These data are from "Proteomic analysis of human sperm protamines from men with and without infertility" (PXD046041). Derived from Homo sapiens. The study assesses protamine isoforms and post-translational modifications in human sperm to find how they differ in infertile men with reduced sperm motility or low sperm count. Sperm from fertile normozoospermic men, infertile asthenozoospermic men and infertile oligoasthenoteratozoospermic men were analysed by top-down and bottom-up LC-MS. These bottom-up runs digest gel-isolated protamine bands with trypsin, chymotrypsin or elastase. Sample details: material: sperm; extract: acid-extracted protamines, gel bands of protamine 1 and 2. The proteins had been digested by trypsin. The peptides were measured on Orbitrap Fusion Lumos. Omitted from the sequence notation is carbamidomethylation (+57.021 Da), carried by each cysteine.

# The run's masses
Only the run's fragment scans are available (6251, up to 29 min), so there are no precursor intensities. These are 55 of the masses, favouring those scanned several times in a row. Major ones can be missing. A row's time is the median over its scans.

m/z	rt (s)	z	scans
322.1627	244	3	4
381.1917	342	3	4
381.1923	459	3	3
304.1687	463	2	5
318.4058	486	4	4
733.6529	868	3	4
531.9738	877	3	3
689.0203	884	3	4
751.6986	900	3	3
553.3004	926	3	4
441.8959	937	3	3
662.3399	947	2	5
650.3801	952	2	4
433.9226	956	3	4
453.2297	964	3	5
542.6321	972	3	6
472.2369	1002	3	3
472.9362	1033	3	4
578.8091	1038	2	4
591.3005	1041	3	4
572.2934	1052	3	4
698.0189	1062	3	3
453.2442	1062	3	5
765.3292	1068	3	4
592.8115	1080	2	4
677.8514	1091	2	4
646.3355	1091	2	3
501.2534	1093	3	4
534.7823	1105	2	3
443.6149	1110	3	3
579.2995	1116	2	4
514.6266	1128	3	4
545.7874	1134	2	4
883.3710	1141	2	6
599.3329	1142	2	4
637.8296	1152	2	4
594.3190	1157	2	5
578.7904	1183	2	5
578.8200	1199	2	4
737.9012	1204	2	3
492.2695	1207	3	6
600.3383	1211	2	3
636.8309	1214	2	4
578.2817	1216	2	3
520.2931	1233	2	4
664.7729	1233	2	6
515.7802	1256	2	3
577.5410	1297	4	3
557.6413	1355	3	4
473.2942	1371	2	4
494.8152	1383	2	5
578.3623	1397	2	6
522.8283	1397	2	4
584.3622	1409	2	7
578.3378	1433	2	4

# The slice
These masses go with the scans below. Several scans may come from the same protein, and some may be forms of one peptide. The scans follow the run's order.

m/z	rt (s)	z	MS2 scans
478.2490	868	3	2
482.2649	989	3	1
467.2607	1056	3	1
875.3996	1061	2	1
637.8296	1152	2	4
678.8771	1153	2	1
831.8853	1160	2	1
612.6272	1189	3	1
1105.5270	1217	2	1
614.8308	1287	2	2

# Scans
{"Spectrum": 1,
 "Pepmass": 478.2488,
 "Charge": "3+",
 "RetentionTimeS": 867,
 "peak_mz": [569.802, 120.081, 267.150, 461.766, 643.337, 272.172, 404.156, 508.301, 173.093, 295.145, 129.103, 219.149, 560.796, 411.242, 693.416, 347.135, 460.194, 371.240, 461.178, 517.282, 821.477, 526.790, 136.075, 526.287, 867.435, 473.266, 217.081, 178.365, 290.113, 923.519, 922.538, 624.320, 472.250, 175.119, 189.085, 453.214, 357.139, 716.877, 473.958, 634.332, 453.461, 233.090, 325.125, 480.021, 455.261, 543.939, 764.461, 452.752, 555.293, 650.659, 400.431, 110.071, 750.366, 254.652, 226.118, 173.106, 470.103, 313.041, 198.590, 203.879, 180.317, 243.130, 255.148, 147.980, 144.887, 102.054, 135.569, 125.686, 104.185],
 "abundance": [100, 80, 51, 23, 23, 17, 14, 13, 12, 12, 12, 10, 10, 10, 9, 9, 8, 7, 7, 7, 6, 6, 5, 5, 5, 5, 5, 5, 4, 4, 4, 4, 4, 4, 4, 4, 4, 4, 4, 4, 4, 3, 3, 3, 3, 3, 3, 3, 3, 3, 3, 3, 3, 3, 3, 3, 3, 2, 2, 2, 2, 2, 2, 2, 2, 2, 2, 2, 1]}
Peaks accounted for:
* 175.119 = y1 +R
* 272.172 = y2 +P
* 371.240 = y3 +V
* 508.301 = y4 +H
* 254.652 = y4++
* 693.416 = y6 +GK
* 764.461 = y7 +A
* 821.477 = y8 +G
* 411.242 = y8++
* 461.766 = y9++ +T
* 526.287 = y10++ +E
* 569.802 = y11++ +S
* 643.337 = y12++ +F
* 295.145 = b2 +FF
* 255.148 = y2-NH3
* 517.282 = y10-H2O++
* 560.796 = y11-H2O++
* 634.332 = y12-H2O++
* 267.150 = a2
* 472.250 = prec-H2O+++
* 716.877 = prec++
* 189.085 = internal SE-CO
* 217.081 = internal SE
* 102.054 = E immonium
* 110.071 = H immonium
* 120.081 = F immonium
* 526.790 = y10++ isotope
Call: FFSETGAGKHVPR [confident, 99%]

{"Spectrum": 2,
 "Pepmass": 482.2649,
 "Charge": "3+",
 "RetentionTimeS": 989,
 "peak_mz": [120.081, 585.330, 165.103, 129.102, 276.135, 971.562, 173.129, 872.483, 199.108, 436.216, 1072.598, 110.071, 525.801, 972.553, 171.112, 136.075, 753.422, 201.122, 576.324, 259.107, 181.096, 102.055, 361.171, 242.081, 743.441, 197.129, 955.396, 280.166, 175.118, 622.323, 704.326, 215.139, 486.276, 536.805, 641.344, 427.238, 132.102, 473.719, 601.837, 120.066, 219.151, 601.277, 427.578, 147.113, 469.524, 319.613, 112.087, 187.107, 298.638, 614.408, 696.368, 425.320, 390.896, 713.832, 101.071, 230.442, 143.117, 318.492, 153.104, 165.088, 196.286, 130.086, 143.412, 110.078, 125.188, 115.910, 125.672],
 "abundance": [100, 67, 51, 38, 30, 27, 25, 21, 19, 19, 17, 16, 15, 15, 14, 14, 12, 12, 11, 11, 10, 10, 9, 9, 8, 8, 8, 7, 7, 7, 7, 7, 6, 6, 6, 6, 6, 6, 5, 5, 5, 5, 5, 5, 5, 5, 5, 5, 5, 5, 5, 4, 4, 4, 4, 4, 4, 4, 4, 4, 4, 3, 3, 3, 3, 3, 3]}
Peaks accounted for:
* 120.066 = y1 +T
* 743.441 = y6
* 872.483 = y7 +E
* 971.562 = y8 +V
* 486.276 = y8++
* 1072.598 = y9 +T
* 536.805 = y9++
* 585.330 = y10++ +P
* 276.135 = b2 +FQ
* 102.055 = y1-H2O
* 576.324 = y10-H2O++
* 259.107 = b2-NH3
* 171.112 = internal PT-CO
* 173.129 = internal TV-CO
* 181.096 = internal PT-H2O
* 199.108 = internal PT
* 201.122 = internal TV
* 101.071 = Q immonium
* 112.087 = R-NH3 immonium
* 120.081 = F immonium
Call: FQPTVEERPLKT [confident, 99%]

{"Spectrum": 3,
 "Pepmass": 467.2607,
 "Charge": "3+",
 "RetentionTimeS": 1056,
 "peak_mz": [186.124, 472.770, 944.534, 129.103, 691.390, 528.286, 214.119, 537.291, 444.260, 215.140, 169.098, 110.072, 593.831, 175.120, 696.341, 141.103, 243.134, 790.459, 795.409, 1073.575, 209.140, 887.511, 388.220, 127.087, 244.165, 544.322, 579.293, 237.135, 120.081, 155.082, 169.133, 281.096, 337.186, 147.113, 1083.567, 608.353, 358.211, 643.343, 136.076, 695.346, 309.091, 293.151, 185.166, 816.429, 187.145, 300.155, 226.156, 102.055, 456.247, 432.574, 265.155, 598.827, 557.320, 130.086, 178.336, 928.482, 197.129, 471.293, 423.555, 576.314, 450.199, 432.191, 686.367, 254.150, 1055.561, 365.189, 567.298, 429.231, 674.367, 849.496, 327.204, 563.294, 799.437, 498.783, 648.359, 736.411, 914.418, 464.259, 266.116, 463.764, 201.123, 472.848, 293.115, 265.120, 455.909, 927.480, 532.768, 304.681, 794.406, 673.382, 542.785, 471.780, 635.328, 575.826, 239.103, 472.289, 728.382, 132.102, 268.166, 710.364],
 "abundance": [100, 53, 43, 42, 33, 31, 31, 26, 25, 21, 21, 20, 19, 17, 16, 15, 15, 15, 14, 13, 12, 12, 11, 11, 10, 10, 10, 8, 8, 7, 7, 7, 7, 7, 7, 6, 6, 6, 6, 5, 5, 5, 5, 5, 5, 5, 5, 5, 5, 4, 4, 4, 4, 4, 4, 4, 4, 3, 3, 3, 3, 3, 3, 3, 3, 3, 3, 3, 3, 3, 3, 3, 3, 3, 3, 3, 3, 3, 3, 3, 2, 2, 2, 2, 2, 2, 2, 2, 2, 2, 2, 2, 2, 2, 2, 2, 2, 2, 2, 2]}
Peaks accounted for:
* 147.113 = y1 +K
* 388.220 = y4 +PGS
* 544.322 = y5 +R
* 691.390 = y6 +F
* 790.459 = y7 +V
* 887.511 = y8 +P
* 444.260 = y8++
* 944.534 = y9 +G
* 472.770 = y9++
* 1073.575 = y10 +E
* 537.291 = y10++
* 593.831 = y11++ +I
* 214.119 = b2 +NV
* 327.204 = b3 +I
* 456.247 = b4 +E
* 129.103 = y1-H2O
* 130.086 = y1-NH3
* 673.382 = y6-H2O
* 674.367 = y6-NH3
* 463.764 = y9-H2O++
* 464.259 = y9-NH3++
* 1055.561 = y10-H2O
* 528.286 = y10-H2O++
* 186.124 = a2
* 127.087 = internal GP-CO
* 155.082 = internal GP
* 169.133 = internal PV-CO
* 197.129 = internal PV
* 215.140 = internal IE-CO
* 243.134 = internal IE
* 254.150 = internal GPV
* 300.155 = internal IEG
* 102.055 = E immonium
* 120.081 = F immonium
Call: NVIEGPVFRPGSK [confident, 99%]

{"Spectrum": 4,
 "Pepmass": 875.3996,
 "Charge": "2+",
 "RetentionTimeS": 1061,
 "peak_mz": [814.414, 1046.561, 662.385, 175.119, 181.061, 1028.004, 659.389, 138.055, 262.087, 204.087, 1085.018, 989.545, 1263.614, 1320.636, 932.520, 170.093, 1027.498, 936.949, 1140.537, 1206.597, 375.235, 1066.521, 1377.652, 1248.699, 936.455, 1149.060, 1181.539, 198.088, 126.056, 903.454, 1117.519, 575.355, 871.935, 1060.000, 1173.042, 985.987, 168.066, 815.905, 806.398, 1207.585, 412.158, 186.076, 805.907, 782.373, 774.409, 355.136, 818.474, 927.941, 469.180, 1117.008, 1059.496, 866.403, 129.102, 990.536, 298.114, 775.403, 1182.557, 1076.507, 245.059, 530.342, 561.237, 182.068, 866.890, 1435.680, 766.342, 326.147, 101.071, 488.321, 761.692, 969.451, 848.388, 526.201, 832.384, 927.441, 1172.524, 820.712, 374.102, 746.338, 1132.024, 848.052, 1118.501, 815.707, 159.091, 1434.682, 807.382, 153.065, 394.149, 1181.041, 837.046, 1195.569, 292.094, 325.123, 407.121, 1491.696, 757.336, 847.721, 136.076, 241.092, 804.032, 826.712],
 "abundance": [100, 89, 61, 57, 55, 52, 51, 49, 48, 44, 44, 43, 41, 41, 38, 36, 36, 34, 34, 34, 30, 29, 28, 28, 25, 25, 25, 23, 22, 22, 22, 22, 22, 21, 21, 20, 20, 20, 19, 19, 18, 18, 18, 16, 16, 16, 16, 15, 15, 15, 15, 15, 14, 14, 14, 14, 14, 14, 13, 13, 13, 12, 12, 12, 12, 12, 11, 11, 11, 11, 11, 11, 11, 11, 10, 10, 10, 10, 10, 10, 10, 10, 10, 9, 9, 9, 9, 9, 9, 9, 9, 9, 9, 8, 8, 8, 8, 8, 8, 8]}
Peaks accounted for:
* 375.235 = y3 +RIS
* 488.321 = y4 +L
* 575.355 = y5 +S
* 662.385 = y6 +S
* 818.474 = y8 +GV
* 932.520 = y10 +GG
* 989.545 = y11 +G
* 1046.561 = y12 +G
* 1206.597 = y13 +C
* 1263.614 = y14 +G
* 1320.636 = y15 +G
* 1377.652 = y16 +G
* 1434.682 = y17 +G
* 1491.696 = y18 +G
* 766.342 = b20++
* 241.092 = b4-H2O
* 298.114 = b5-H2O
* 355.136 = b6-H2O
* 412.158 = b7-H2O
* 469.180 = b8-H2O
* 526.201 = b9-H2O
* 757.336 = b20-H2O++
* 866.403 = prec-H2O++
* 866.890 = prec-NH3++
* 1435.680 = y17 isotope
Call: SGGGGGGGGCGGGGGVSSLRIS [confident, 99%]

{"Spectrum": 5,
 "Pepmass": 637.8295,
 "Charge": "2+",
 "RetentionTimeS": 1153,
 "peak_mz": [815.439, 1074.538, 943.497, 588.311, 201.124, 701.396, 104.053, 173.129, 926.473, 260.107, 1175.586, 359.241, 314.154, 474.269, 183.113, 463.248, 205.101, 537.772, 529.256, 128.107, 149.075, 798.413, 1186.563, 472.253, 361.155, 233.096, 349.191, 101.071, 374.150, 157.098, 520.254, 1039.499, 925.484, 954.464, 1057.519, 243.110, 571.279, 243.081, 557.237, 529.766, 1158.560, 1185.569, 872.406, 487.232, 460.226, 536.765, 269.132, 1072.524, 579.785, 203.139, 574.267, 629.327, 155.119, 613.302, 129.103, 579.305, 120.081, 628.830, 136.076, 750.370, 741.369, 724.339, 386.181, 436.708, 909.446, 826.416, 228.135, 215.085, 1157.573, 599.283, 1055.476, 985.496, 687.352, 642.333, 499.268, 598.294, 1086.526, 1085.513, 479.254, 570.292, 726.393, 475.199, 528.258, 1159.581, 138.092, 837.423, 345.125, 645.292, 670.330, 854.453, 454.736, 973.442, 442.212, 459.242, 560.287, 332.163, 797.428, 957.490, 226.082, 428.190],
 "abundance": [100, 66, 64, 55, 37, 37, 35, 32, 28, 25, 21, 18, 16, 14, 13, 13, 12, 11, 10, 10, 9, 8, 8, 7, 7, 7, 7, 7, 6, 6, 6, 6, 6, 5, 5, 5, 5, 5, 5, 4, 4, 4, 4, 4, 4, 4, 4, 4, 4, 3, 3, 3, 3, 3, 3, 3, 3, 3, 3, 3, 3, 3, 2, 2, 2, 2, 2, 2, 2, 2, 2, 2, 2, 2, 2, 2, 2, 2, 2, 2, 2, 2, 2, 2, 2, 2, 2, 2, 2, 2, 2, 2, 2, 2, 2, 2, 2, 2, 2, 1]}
Peaks accounted for:
* 203.139 = y2 +LA
* 359.241 = y3 +R
* 474.269 = y4 +D
* 588.311 = y5 +N
* 701.396 = y6 +L
* 815.439 = y7 +N
* 943.497 = y8 +Q
* 472.253 = y8++
* 1074.538 = y9 +M
* 537.772 = y9++
* 1175.586 = y10 +T
* 201.124 = b2 +VT
* 332.163 = b3 +M
* 460.226 = b4 +Q
* 574.267 = b5 +N
* 687.352 = b6 +L
* 1072.524 = b9 +NDR
* 536.765 = b9++
* 571.279 = y5-NH3
* 797.428 = y7-H2O
* 798.413 = y7-NH3
* 925.484 = y8-H2O
* 926.473 = y8-NH3
* 463.248 = y8-H2O++
* 1057.519 = y9-NH3
* 529.256 = y9-NH3++
* 1157.573 = y10-H2O
* 1158.560 = y10-NH3
* 579.785 = y10-NH3++
* 183.113 = b2-H2O
* 314.154 = b3-H2O
* 442.212 = b4-H2O
* 557.237 = b5-NH3
* 670.330 = b6-NH3
* 528.258 = b9-NH3++
* 173.129 = a2
* 628.830 = prec-H2O++
* 205.101 = internal TM-CO
* 215.085 = internal TM-H2O
* 228.135 = internal NL
* 233.096 = internal TM
* 243.110 = internal QN
* 260.107 = internal MQ
* 361.155 = internal TMQ
* 374.150 = internal MQN
* 386.181 = internal NDR
* 475.199 = internal TMQN
* 487.232 = internal MQNL
* 101.071 = Q immonium
* 104.053 = M immonium
* 629.327 = prec-H2O++ isotope
Call: VTMQNLNDRLA [confident, 99%]

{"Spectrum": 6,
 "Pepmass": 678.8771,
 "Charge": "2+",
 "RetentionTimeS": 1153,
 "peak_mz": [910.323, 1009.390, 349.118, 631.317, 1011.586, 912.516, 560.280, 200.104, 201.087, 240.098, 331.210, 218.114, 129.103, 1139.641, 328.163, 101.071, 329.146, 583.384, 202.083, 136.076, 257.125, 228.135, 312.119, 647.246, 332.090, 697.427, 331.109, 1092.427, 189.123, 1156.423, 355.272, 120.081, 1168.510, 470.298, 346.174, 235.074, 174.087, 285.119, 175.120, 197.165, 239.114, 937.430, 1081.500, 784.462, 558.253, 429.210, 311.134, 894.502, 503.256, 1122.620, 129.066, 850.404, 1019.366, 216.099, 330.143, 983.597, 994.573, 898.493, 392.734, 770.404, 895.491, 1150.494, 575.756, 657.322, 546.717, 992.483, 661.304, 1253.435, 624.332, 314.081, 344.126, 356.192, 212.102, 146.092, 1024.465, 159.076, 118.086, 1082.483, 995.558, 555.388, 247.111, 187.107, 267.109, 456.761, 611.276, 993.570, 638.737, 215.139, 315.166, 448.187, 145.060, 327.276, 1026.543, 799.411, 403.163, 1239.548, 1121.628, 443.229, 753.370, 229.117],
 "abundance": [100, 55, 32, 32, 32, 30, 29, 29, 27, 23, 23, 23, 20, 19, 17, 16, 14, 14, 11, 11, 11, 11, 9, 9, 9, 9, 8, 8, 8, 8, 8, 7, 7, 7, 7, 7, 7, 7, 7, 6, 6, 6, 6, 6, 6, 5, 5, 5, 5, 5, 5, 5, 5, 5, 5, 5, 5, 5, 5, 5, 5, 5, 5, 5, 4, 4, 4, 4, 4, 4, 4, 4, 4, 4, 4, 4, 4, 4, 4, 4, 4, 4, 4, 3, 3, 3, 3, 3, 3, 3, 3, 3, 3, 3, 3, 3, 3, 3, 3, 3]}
Peaks accounted for:
* 218.114 = y2 +QA
* 346.174 = y3 +Q
* 355.272 = b3 +KIL
* 470.298 = b4 +D
* 583.384 = b5 +I
* 697.427 = b6 +N
* 784.462 = b7 +S
* 392.734 = b7++
* 912.516 = b8 +Q
* 456.761 = b8++
* 1011.586 = b9 +V
* 1139.641 = b10 +Q
* 200.104 = y2-H2O
* 201.087 = y2-NH3
* 328.163 = y3-H2O
* 329.146 = y3-NH3
* 894.502 = b8-H2O
* 895.491 = b8-NH3
* 993.570 = b9-H2O
* 994.573 = b9-NH3
* 1121.628 = b10-H2O
* 1122.620 = b10-NH3
* 327.276 = a3
* 555.388 = a5
* 983.597 = a9
* 315.166 = internal INS
* 330.143 = internal NSQ
* 356.192 = internal QVQ
* 429.210 = internal NSQV
* 443.229 = internal INSQ
* 101.071 = Q immonium
Call: KILDINSQVQQA [confident, 99%]

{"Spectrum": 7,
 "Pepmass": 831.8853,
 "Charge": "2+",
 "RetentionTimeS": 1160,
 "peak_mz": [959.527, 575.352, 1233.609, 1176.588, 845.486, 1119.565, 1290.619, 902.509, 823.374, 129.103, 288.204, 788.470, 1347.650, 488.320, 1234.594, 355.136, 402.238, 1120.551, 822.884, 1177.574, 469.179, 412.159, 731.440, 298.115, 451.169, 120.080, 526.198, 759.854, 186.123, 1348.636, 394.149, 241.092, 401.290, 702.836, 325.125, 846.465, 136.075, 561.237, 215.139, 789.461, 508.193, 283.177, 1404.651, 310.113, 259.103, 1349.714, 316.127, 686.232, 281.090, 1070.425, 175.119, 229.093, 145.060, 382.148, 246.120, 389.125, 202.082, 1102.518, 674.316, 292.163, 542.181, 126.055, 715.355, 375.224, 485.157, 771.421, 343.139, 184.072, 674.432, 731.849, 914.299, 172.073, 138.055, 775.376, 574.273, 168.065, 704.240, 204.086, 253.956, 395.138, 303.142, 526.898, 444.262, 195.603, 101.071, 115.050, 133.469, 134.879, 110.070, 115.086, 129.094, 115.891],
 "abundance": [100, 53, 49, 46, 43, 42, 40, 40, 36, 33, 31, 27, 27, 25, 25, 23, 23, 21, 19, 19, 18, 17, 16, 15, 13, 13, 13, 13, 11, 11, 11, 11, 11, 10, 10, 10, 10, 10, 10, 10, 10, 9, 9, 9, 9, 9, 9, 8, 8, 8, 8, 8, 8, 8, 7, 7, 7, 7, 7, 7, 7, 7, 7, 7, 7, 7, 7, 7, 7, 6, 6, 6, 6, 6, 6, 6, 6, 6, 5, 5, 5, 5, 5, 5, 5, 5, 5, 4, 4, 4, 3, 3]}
Against scan 4, the neutral mass is about 87.03 Da lighter. Moved by the same mass: scan 4's y3 to 288.204 (y2 here), y4 to 401.290 (y3 here), y5 to 488.320 (y4 here), y6 to 575.352 (y5 here), y8 to 731.440 (y7 here).
Peaks accounted for:
* 288.204 = y2 +RI
* 401.290 = y3 +L
* 488.320 = y4 +S
* 575.352 = y5 +S
* 674.432 = y6 +V
* 731.440 = y7 +G
* 788.470 = y8 +G
* 845.486 = y9 +G
* 902.509 = y10 +G
* 959.527 = y11 +G
* 1119.565 = y12 +C
* 1176.588 = y13 +G
* 1233.609 = y14 +G
* 1290.619 = y15 +G
* 1347.650 = y16 +G
* 674.316 = y16++
* 1404.651 = y17 +G
* 702.836 = y17++
* 759.854 = y19++ +GG
* 145.060 = b2 +SG
* 202.082 = b3 +G
* 259.103 = b4 +G
* 316.127 = b5 +G
* 704.240 = b10
* 771.421 = y8-NH3
* 1102.518 = y12-NH3
* 184.072 = b3-H2O
* 241.092 = b4-H2O
* 298.115 = b5-H2O
* 355.136 = b6-H2O
* 412.159 = b7-H2O
* 469.179 = b8-H2O
* 526.198 = b9-H2O
* 686.232 = b10-H2O
* 1070.425 = b16-H2O
* 822.884 = prec-H2O++
* 823.374 = prec-NH3++
* 115.050 = internal GG
* 172.073 = internal GGG
* 229.093 = internal GGGG
Call: SGGGGGGGGCGGGGGVSSLRI [confident, 99%]

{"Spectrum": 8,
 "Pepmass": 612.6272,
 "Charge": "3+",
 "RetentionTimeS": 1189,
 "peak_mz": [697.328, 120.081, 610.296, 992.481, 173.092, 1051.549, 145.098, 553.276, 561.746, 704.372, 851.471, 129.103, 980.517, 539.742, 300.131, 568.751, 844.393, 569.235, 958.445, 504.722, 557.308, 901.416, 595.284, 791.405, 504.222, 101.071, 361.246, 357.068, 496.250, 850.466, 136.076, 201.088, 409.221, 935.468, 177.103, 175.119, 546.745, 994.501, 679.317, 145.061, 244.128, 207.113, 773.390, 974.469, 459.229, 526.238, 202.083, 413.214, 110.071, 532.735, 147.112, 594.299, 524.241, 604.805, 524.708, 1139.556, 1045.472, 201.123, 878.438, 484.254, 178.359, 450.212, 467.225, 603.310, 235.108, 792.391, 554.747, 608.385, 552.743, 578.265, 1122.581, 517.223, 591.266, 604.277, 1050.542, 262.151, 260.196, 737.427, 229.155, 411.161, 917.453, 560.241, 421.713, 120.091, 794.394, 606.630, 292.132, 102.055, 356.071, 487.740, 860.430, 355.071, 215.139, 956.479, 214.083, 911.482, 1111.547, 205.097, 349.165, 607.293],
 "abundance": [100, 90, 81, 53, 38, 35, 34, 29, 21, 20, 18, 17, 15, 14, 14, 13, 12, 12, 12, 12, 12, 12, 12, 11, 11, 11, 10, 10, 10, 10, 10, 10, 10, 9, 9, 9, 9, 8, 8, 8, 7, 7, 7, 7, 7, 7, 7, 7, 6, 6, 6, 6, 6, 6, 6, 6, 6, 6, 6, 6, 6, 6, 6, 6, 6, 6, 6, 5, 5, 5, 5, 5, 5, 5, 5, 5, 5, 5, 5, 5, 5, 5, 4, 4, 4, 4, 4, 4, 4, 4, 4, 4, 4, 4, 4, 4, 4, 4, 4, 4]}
Peaks accounted for:
* 175.119 = y1 +R
* 262.151 = y2 +S
* 409.221 = y3 +F
* 496.250 = y4 +S
* 553.276 = y5 +G
* 610.296 = y6 +G
* 697.328 = y7 +S
* 349.165 = y7++
* 844.393 = y8 +F
* 901.416 = y9 +G
* 958.445 = y10 +G
* 1045.472 = y11 +S
* 557.308 = b7
* 704.372 = b8 +F
* 791.405 = b9 +S
* 878.438 = b10 +S
* 935.468 = b11 +G
* 992.481 = b12 +G
* 1139.556 = b13 +F
* 679.317 = y7-H2O
* 773.390 = b9-H2O
* 860.430 = b10-H2O
* 917.453 = b11-H2O
* 459.229 = b11-H2O++
* 974.469 = b12-H2O
* 487.740 = b12-H2O++
* 606.630 = prec-H2O+++
* 145.061 = internal GS
* 177.103 = internal GF-CO
* 201.123 = internal SL
* 202.083 = internal SGG
* 205.097 = internal GF
* 207.113 = internal FS-CO
* 235.108 = internal FS
* 292.132 = internal GFS
* 120.081 = F immonium
Call: KGSLGGGFSSGGFSGGSFSR [confident, 99%]

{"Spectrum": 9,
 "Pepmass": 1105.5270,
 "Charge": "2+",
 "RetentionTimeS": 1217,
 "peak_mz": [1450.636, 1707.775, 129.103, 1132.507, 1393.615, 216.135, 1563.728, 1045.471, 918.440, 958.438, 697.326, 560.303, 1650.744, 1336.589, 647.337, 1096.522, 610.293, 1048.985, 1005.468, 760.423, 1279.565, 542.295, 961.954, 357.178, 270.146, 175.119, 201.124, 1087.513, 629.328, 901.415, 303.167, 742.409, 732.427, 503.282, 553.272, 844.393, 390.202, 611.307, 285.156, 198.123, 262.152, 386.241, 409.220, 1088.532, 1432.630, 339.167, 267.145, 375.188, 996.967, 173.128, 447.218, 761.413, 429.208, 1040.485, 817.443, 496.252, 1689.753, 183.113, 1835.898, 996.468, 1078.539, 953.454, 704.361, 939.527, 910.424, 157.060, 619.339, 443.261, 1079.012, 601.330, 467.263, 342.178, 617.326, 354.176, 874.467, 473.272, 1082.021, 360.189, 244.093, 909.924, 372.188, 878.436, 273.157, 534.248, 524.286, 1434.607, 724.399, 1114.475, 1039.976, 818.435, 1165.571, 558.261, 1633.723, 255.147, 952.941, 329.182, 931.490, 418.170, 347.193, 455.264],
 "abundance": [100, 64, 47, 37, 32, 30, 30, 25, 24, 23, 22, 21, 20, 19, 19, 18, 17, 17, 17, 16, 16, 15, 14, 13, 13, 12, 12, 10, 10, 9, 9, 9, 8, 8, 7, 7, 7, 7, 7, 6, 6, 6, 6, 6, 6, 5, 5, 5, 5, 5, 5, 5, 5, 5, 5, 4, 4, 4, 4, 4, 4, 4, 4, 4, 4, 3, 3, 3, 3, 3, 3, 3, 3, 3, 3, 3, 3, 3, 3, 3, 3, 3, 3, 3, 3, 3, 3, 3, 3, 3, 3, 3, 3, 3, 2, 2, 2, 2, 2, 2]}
Relative to scan 8, this peptide measures about 374.18 Da heavier. Recurring here: scan 8's y4, y5, y6, y7, y8, y9, y10 and y11. Moved by the same mass: scan 8's b7 to 931.490 (b11 here).
Peaks accounted for:
* 175.119 = y1 +R
* 262.152 = y2 +S
* 409.220 = y3 +F
* 496.252 = y4 +S
* 553.272 = y5 +G
* 610.293 = y6 +G
* 697.326 = y7 +S
* 844.393 = y8 +F
* 901.415 = y9 +G
* 958.438 = y10 +G
* 1045.471 = y11 +S
* 1132.507 = y12 +S
* 1279.565 = y13 +F
* 1336.589 = y14 +G
* 1393.615 = y15 +G
* 1450.636 = y16 +G
* 1563.728 = y17 +L
* 1650.744 = y18 +S
* 1707.775 = y19 +G
* 918.440 = y20++ +K
* 961.954 = y21++ +S
* 1005.468 = y22++ +S
* 1048.985 = y23++ +S
* 201.124 = b2 +IS
* 375.188 = b4 +SS
* 503.282 = b5 +K
* 560.303 = b6 +G
* 647.337 = b7 +S
* 760.423 = b8 +L
* 817.443 = b9 +G
* 874.467 = b10 +G
* 931.490 = b11 +G
* 1432.630 = y16-H2O
* 1633.723 = y18-NH3
* 1689.753 = y19-H2O
* 909.924 = y20-NH3++
* 952.941 = y21-H2O++
* 996.468 = y22-H2O++
* 996.967 = y22-NH3++
* 1039.976 = y23-H2O++
* 183.113 = b2-H2O
* 270.146 = b3-H2O
* 357.178 = b4-H2O
* 542.295 = b6-H2O
* 629.328 = b7-H2O
* 742.409 = b8-H2O
* 173.128 = a2
* 347.193 = a4
* 619.339 = a7
* 732.427 = a8
* 1096.522 = prec-H2O++
* 198.123 = internal SK-H2O
* 216.135 = internal SK
* 255.147 = internal SKG-H2O
* 273.157 = internal SKG
* 285.156 = internal LGGG
* 303.167 = internal SSK
* 360.189 = internal SSKG
* 386.241 = internal KGSL
* 390.202 = internal SSSK
* 910.424 = y20-NH3++ isotope
* 1040.485 = y23-H2O++ isotope
Call: ISSSKGSLGGGFSSGGFSGGSFSR [confident, 99%]

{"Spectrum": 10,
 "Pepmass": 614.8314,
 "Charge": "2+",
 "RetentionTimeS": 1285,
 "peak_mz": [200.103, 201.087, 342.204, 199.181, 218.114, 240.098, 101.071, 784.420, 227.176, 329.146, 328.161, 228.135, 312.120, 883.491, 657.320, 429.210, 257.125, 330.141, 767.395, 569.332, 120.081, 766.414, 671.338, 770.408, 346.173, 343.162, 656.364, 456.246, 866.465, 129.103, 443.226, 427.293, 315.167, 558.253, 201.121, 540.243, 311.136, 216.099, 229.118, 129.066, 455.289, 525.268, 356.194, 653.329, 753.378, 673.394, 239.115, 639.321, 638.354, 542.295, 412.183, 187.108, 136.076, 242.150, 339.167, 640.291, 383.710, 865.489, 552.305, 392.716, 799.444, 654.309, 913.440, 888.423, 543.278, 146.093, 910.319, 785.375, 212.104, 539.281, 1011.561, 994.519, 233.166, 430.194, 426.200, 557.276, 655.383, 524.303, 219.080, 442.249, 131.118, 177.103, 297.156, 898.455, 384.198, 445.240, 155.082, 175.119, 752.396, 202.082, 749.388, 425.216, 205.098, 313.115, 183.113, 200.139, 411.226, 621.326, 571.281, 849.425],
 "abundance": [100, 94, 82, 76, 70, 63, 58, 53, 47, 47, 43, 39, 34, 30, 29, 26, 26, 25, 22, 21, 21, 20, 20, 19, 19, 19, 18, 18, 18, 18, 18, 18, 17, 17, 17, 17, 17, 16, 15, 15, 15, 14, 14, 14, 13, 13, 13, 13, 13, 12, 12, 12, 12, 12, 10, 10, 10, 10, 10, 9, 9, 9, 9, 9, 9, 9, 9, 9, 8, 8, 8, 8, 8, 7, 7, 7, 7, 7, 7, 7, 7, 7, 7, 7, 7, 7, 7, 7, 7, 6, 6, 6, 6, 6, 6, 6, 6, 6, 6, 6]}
Against scan 6, the neutral mass is about 128.09 Da lighter. Shared peaks include that scan's y2 and y3. Shifted by that mass: scan 6's b3 to 227.176 (b2 here), b4 to 342.204 (b3 here), b5 to 455.289 (b4 here), b6 to 569.332 (b5 here), b7 to 656.364 (b6 here).
Peaks accounted for:
* 218.114 = y2 +QA
* 346.173 = y3 +Q
* 445.240 = y4 +V
* 227.176 = b2 +IL
* 342.204 = b3 +D
* 455.289 = b4 +I
* 569.332 = b5 +N
* 656.364 = b6 +S
* 784.420 = b7 +Q
* 883.491 = b8 +V
* 200.103 = y2-H2O
* 201.087 = y2-NH3
* 328.161 = y3-H2O
* 329.146 = y3-NH3
* 552.305 = b5-NH3
* 638.354 = b6-H2O
* 766.414 = b7-H2O
* 767.395 = b7-NH3
* 865.489 = b8-H2O
* 866.465 = b8-NH3
* 994.519 = b9-NH3
* 199.181 = a2
* 427.293 = a4
* 297.156 = internal INS-H2O
* 315.167 = internal INS
* 330.141 = internal NSQ
* 343.162 = internal DIN
* 356.194 = internal QVQ
* 429.210 = internal NSQV
* 430.194 = internal DINS
* 443.226 = internal INSQ
* 456.246 = internal LDIN
* 101.071 = Q immonium
Call: ILDINSQVQQA [confident, 99%]

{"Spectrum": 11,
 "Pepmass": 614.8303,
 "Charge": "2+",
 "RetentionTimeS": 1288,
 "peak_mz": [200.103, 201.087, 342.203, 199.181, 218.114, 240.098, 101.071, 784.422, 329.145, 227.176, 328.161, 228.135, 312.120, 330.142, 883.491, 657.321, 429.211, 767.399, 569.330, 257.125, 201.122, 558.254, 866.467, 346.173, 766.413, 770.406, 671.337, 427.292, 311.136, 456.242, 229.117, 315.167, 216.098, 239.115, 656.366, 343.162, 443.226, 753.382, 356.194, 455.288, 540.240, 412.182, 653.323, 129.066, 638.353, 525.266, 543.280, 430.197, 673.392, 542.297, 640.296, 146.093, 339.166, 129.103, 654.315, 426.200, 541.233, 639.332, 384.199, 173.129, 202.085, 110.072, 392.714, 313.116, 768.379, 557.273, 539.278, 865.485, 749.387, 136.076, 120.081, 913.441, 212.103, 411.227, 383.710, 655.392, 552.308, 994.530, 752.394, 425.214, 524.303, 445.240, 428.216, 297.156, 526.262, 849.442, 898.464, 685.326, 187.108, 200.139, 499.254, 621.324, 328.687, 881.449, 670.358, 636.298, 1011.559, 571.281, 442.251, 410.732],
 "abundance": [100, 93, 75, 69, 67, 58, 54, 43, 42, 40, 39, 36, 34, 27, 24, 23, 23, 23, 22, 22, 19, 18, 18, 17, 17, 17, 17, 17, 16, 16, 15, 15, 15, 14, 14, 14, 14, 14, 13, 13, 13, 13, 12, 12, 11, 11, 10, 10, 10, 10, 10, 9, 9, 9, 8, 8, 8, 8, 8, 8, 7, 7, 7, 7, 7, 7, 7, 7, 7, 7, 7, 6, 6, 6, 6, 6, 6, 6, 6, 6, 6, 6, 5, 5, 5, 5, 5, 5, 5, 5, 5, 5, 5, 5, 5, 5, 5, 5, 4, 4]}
Same precursor as scan 10 and at about the same time. Shared peaks include scan 10's b4, b5, b6, b7, b8, y2, y3 and y4.
Peaks accounted for:
* 218.114 = y2 +QA
* 346.173 = y3 +Q
* 445.240 = y4 +V
* 227.176 = b2 +IL
* 342.203 = b3 +D
* 455.288 = b4 +I
* 569.330 = b5 +N
* 656.366 = b6 +S
* 784.422 = b7 +Q
* 883.491 = b8 +V
* 200.103 = y2-H2O
* 201.087 = y2-NH3
* 328.161 = y3-H2O
* 329.145 = y3-NH3
* 428.216 = y4-NH3
* 552.308 = b5-NH3
* 638.353 = b6-H2O
* 639.332 = b6-NH3
* 766.413 = b7-H2O
* 767.399 = b7-NH3
* 865.485 = b8-H2O
* 866.467 = b8-NH3
* 994.530 = b9-NH3
* 199.181 = a2
* 427.292 = a4
* 297.156 = internal INS-H2O
* 315.167 = internal INS
* 330.142 = internal NSQ
* 343.162 = internal DIN
* 356.194 = internal QVQ
* 429.211 = internal NSQV
* 430.197 = internal DINS
* 443.226 = internal INSQ
* 101.071 = Q immonium
Call: ILDINSQVQQA [confident, 99%]

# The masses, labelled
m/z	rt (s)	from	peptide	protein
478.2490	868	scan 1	FFSETGAGKHVPR	TUBA1A (or a close relative)
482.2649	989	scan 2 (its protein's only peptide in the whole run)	FQPTVEERPLKT	SPEM1 (rests on one peptide)
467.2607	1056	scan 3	NVIEGPVFRPGSK	DSG1, a contaminant
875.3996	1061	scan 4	SGGGGGGGGCGGGGGVSSLRIS	KRT10 (or a close relative), a contaminant
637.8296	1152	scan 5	VTMQNLNDRLA	KRT10 (or a close relative), a contaminant
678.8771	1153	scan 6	KILDINSQVQQA	SPESP1
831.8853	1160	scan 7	SGGGGGGGGCGGGGGVSSLRI	KRT10 (or a close relative), a contaminant
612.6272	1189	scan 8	KGSLGGGFSSGGFSGGSFSR	KRT10 (or a close relative), a contaminant
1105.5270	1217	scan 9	ISSSKGSLGGGFSSGGFSGGSFSR	KRT10 (or a close relative), a contaminant
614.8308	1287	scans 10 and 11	ILDINSQVQQA	SPESP1

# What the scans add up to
- Scans 4, 5, 7, 8 and 9: 5 peptides of Keratin, type I cytoskeletal 10 (KRT10, P13645), a common contaminant. These scans cover residues 16-59 and 148-158 of its 584 residues. 1 of the peptides could also come from a close relative.
- Scans 6, 10 and 11: 2 peptides of Sperm equatorial segment protein 1 (SPESP1, Q6UW49). These scans cover residues 229-240 of its 350 residues.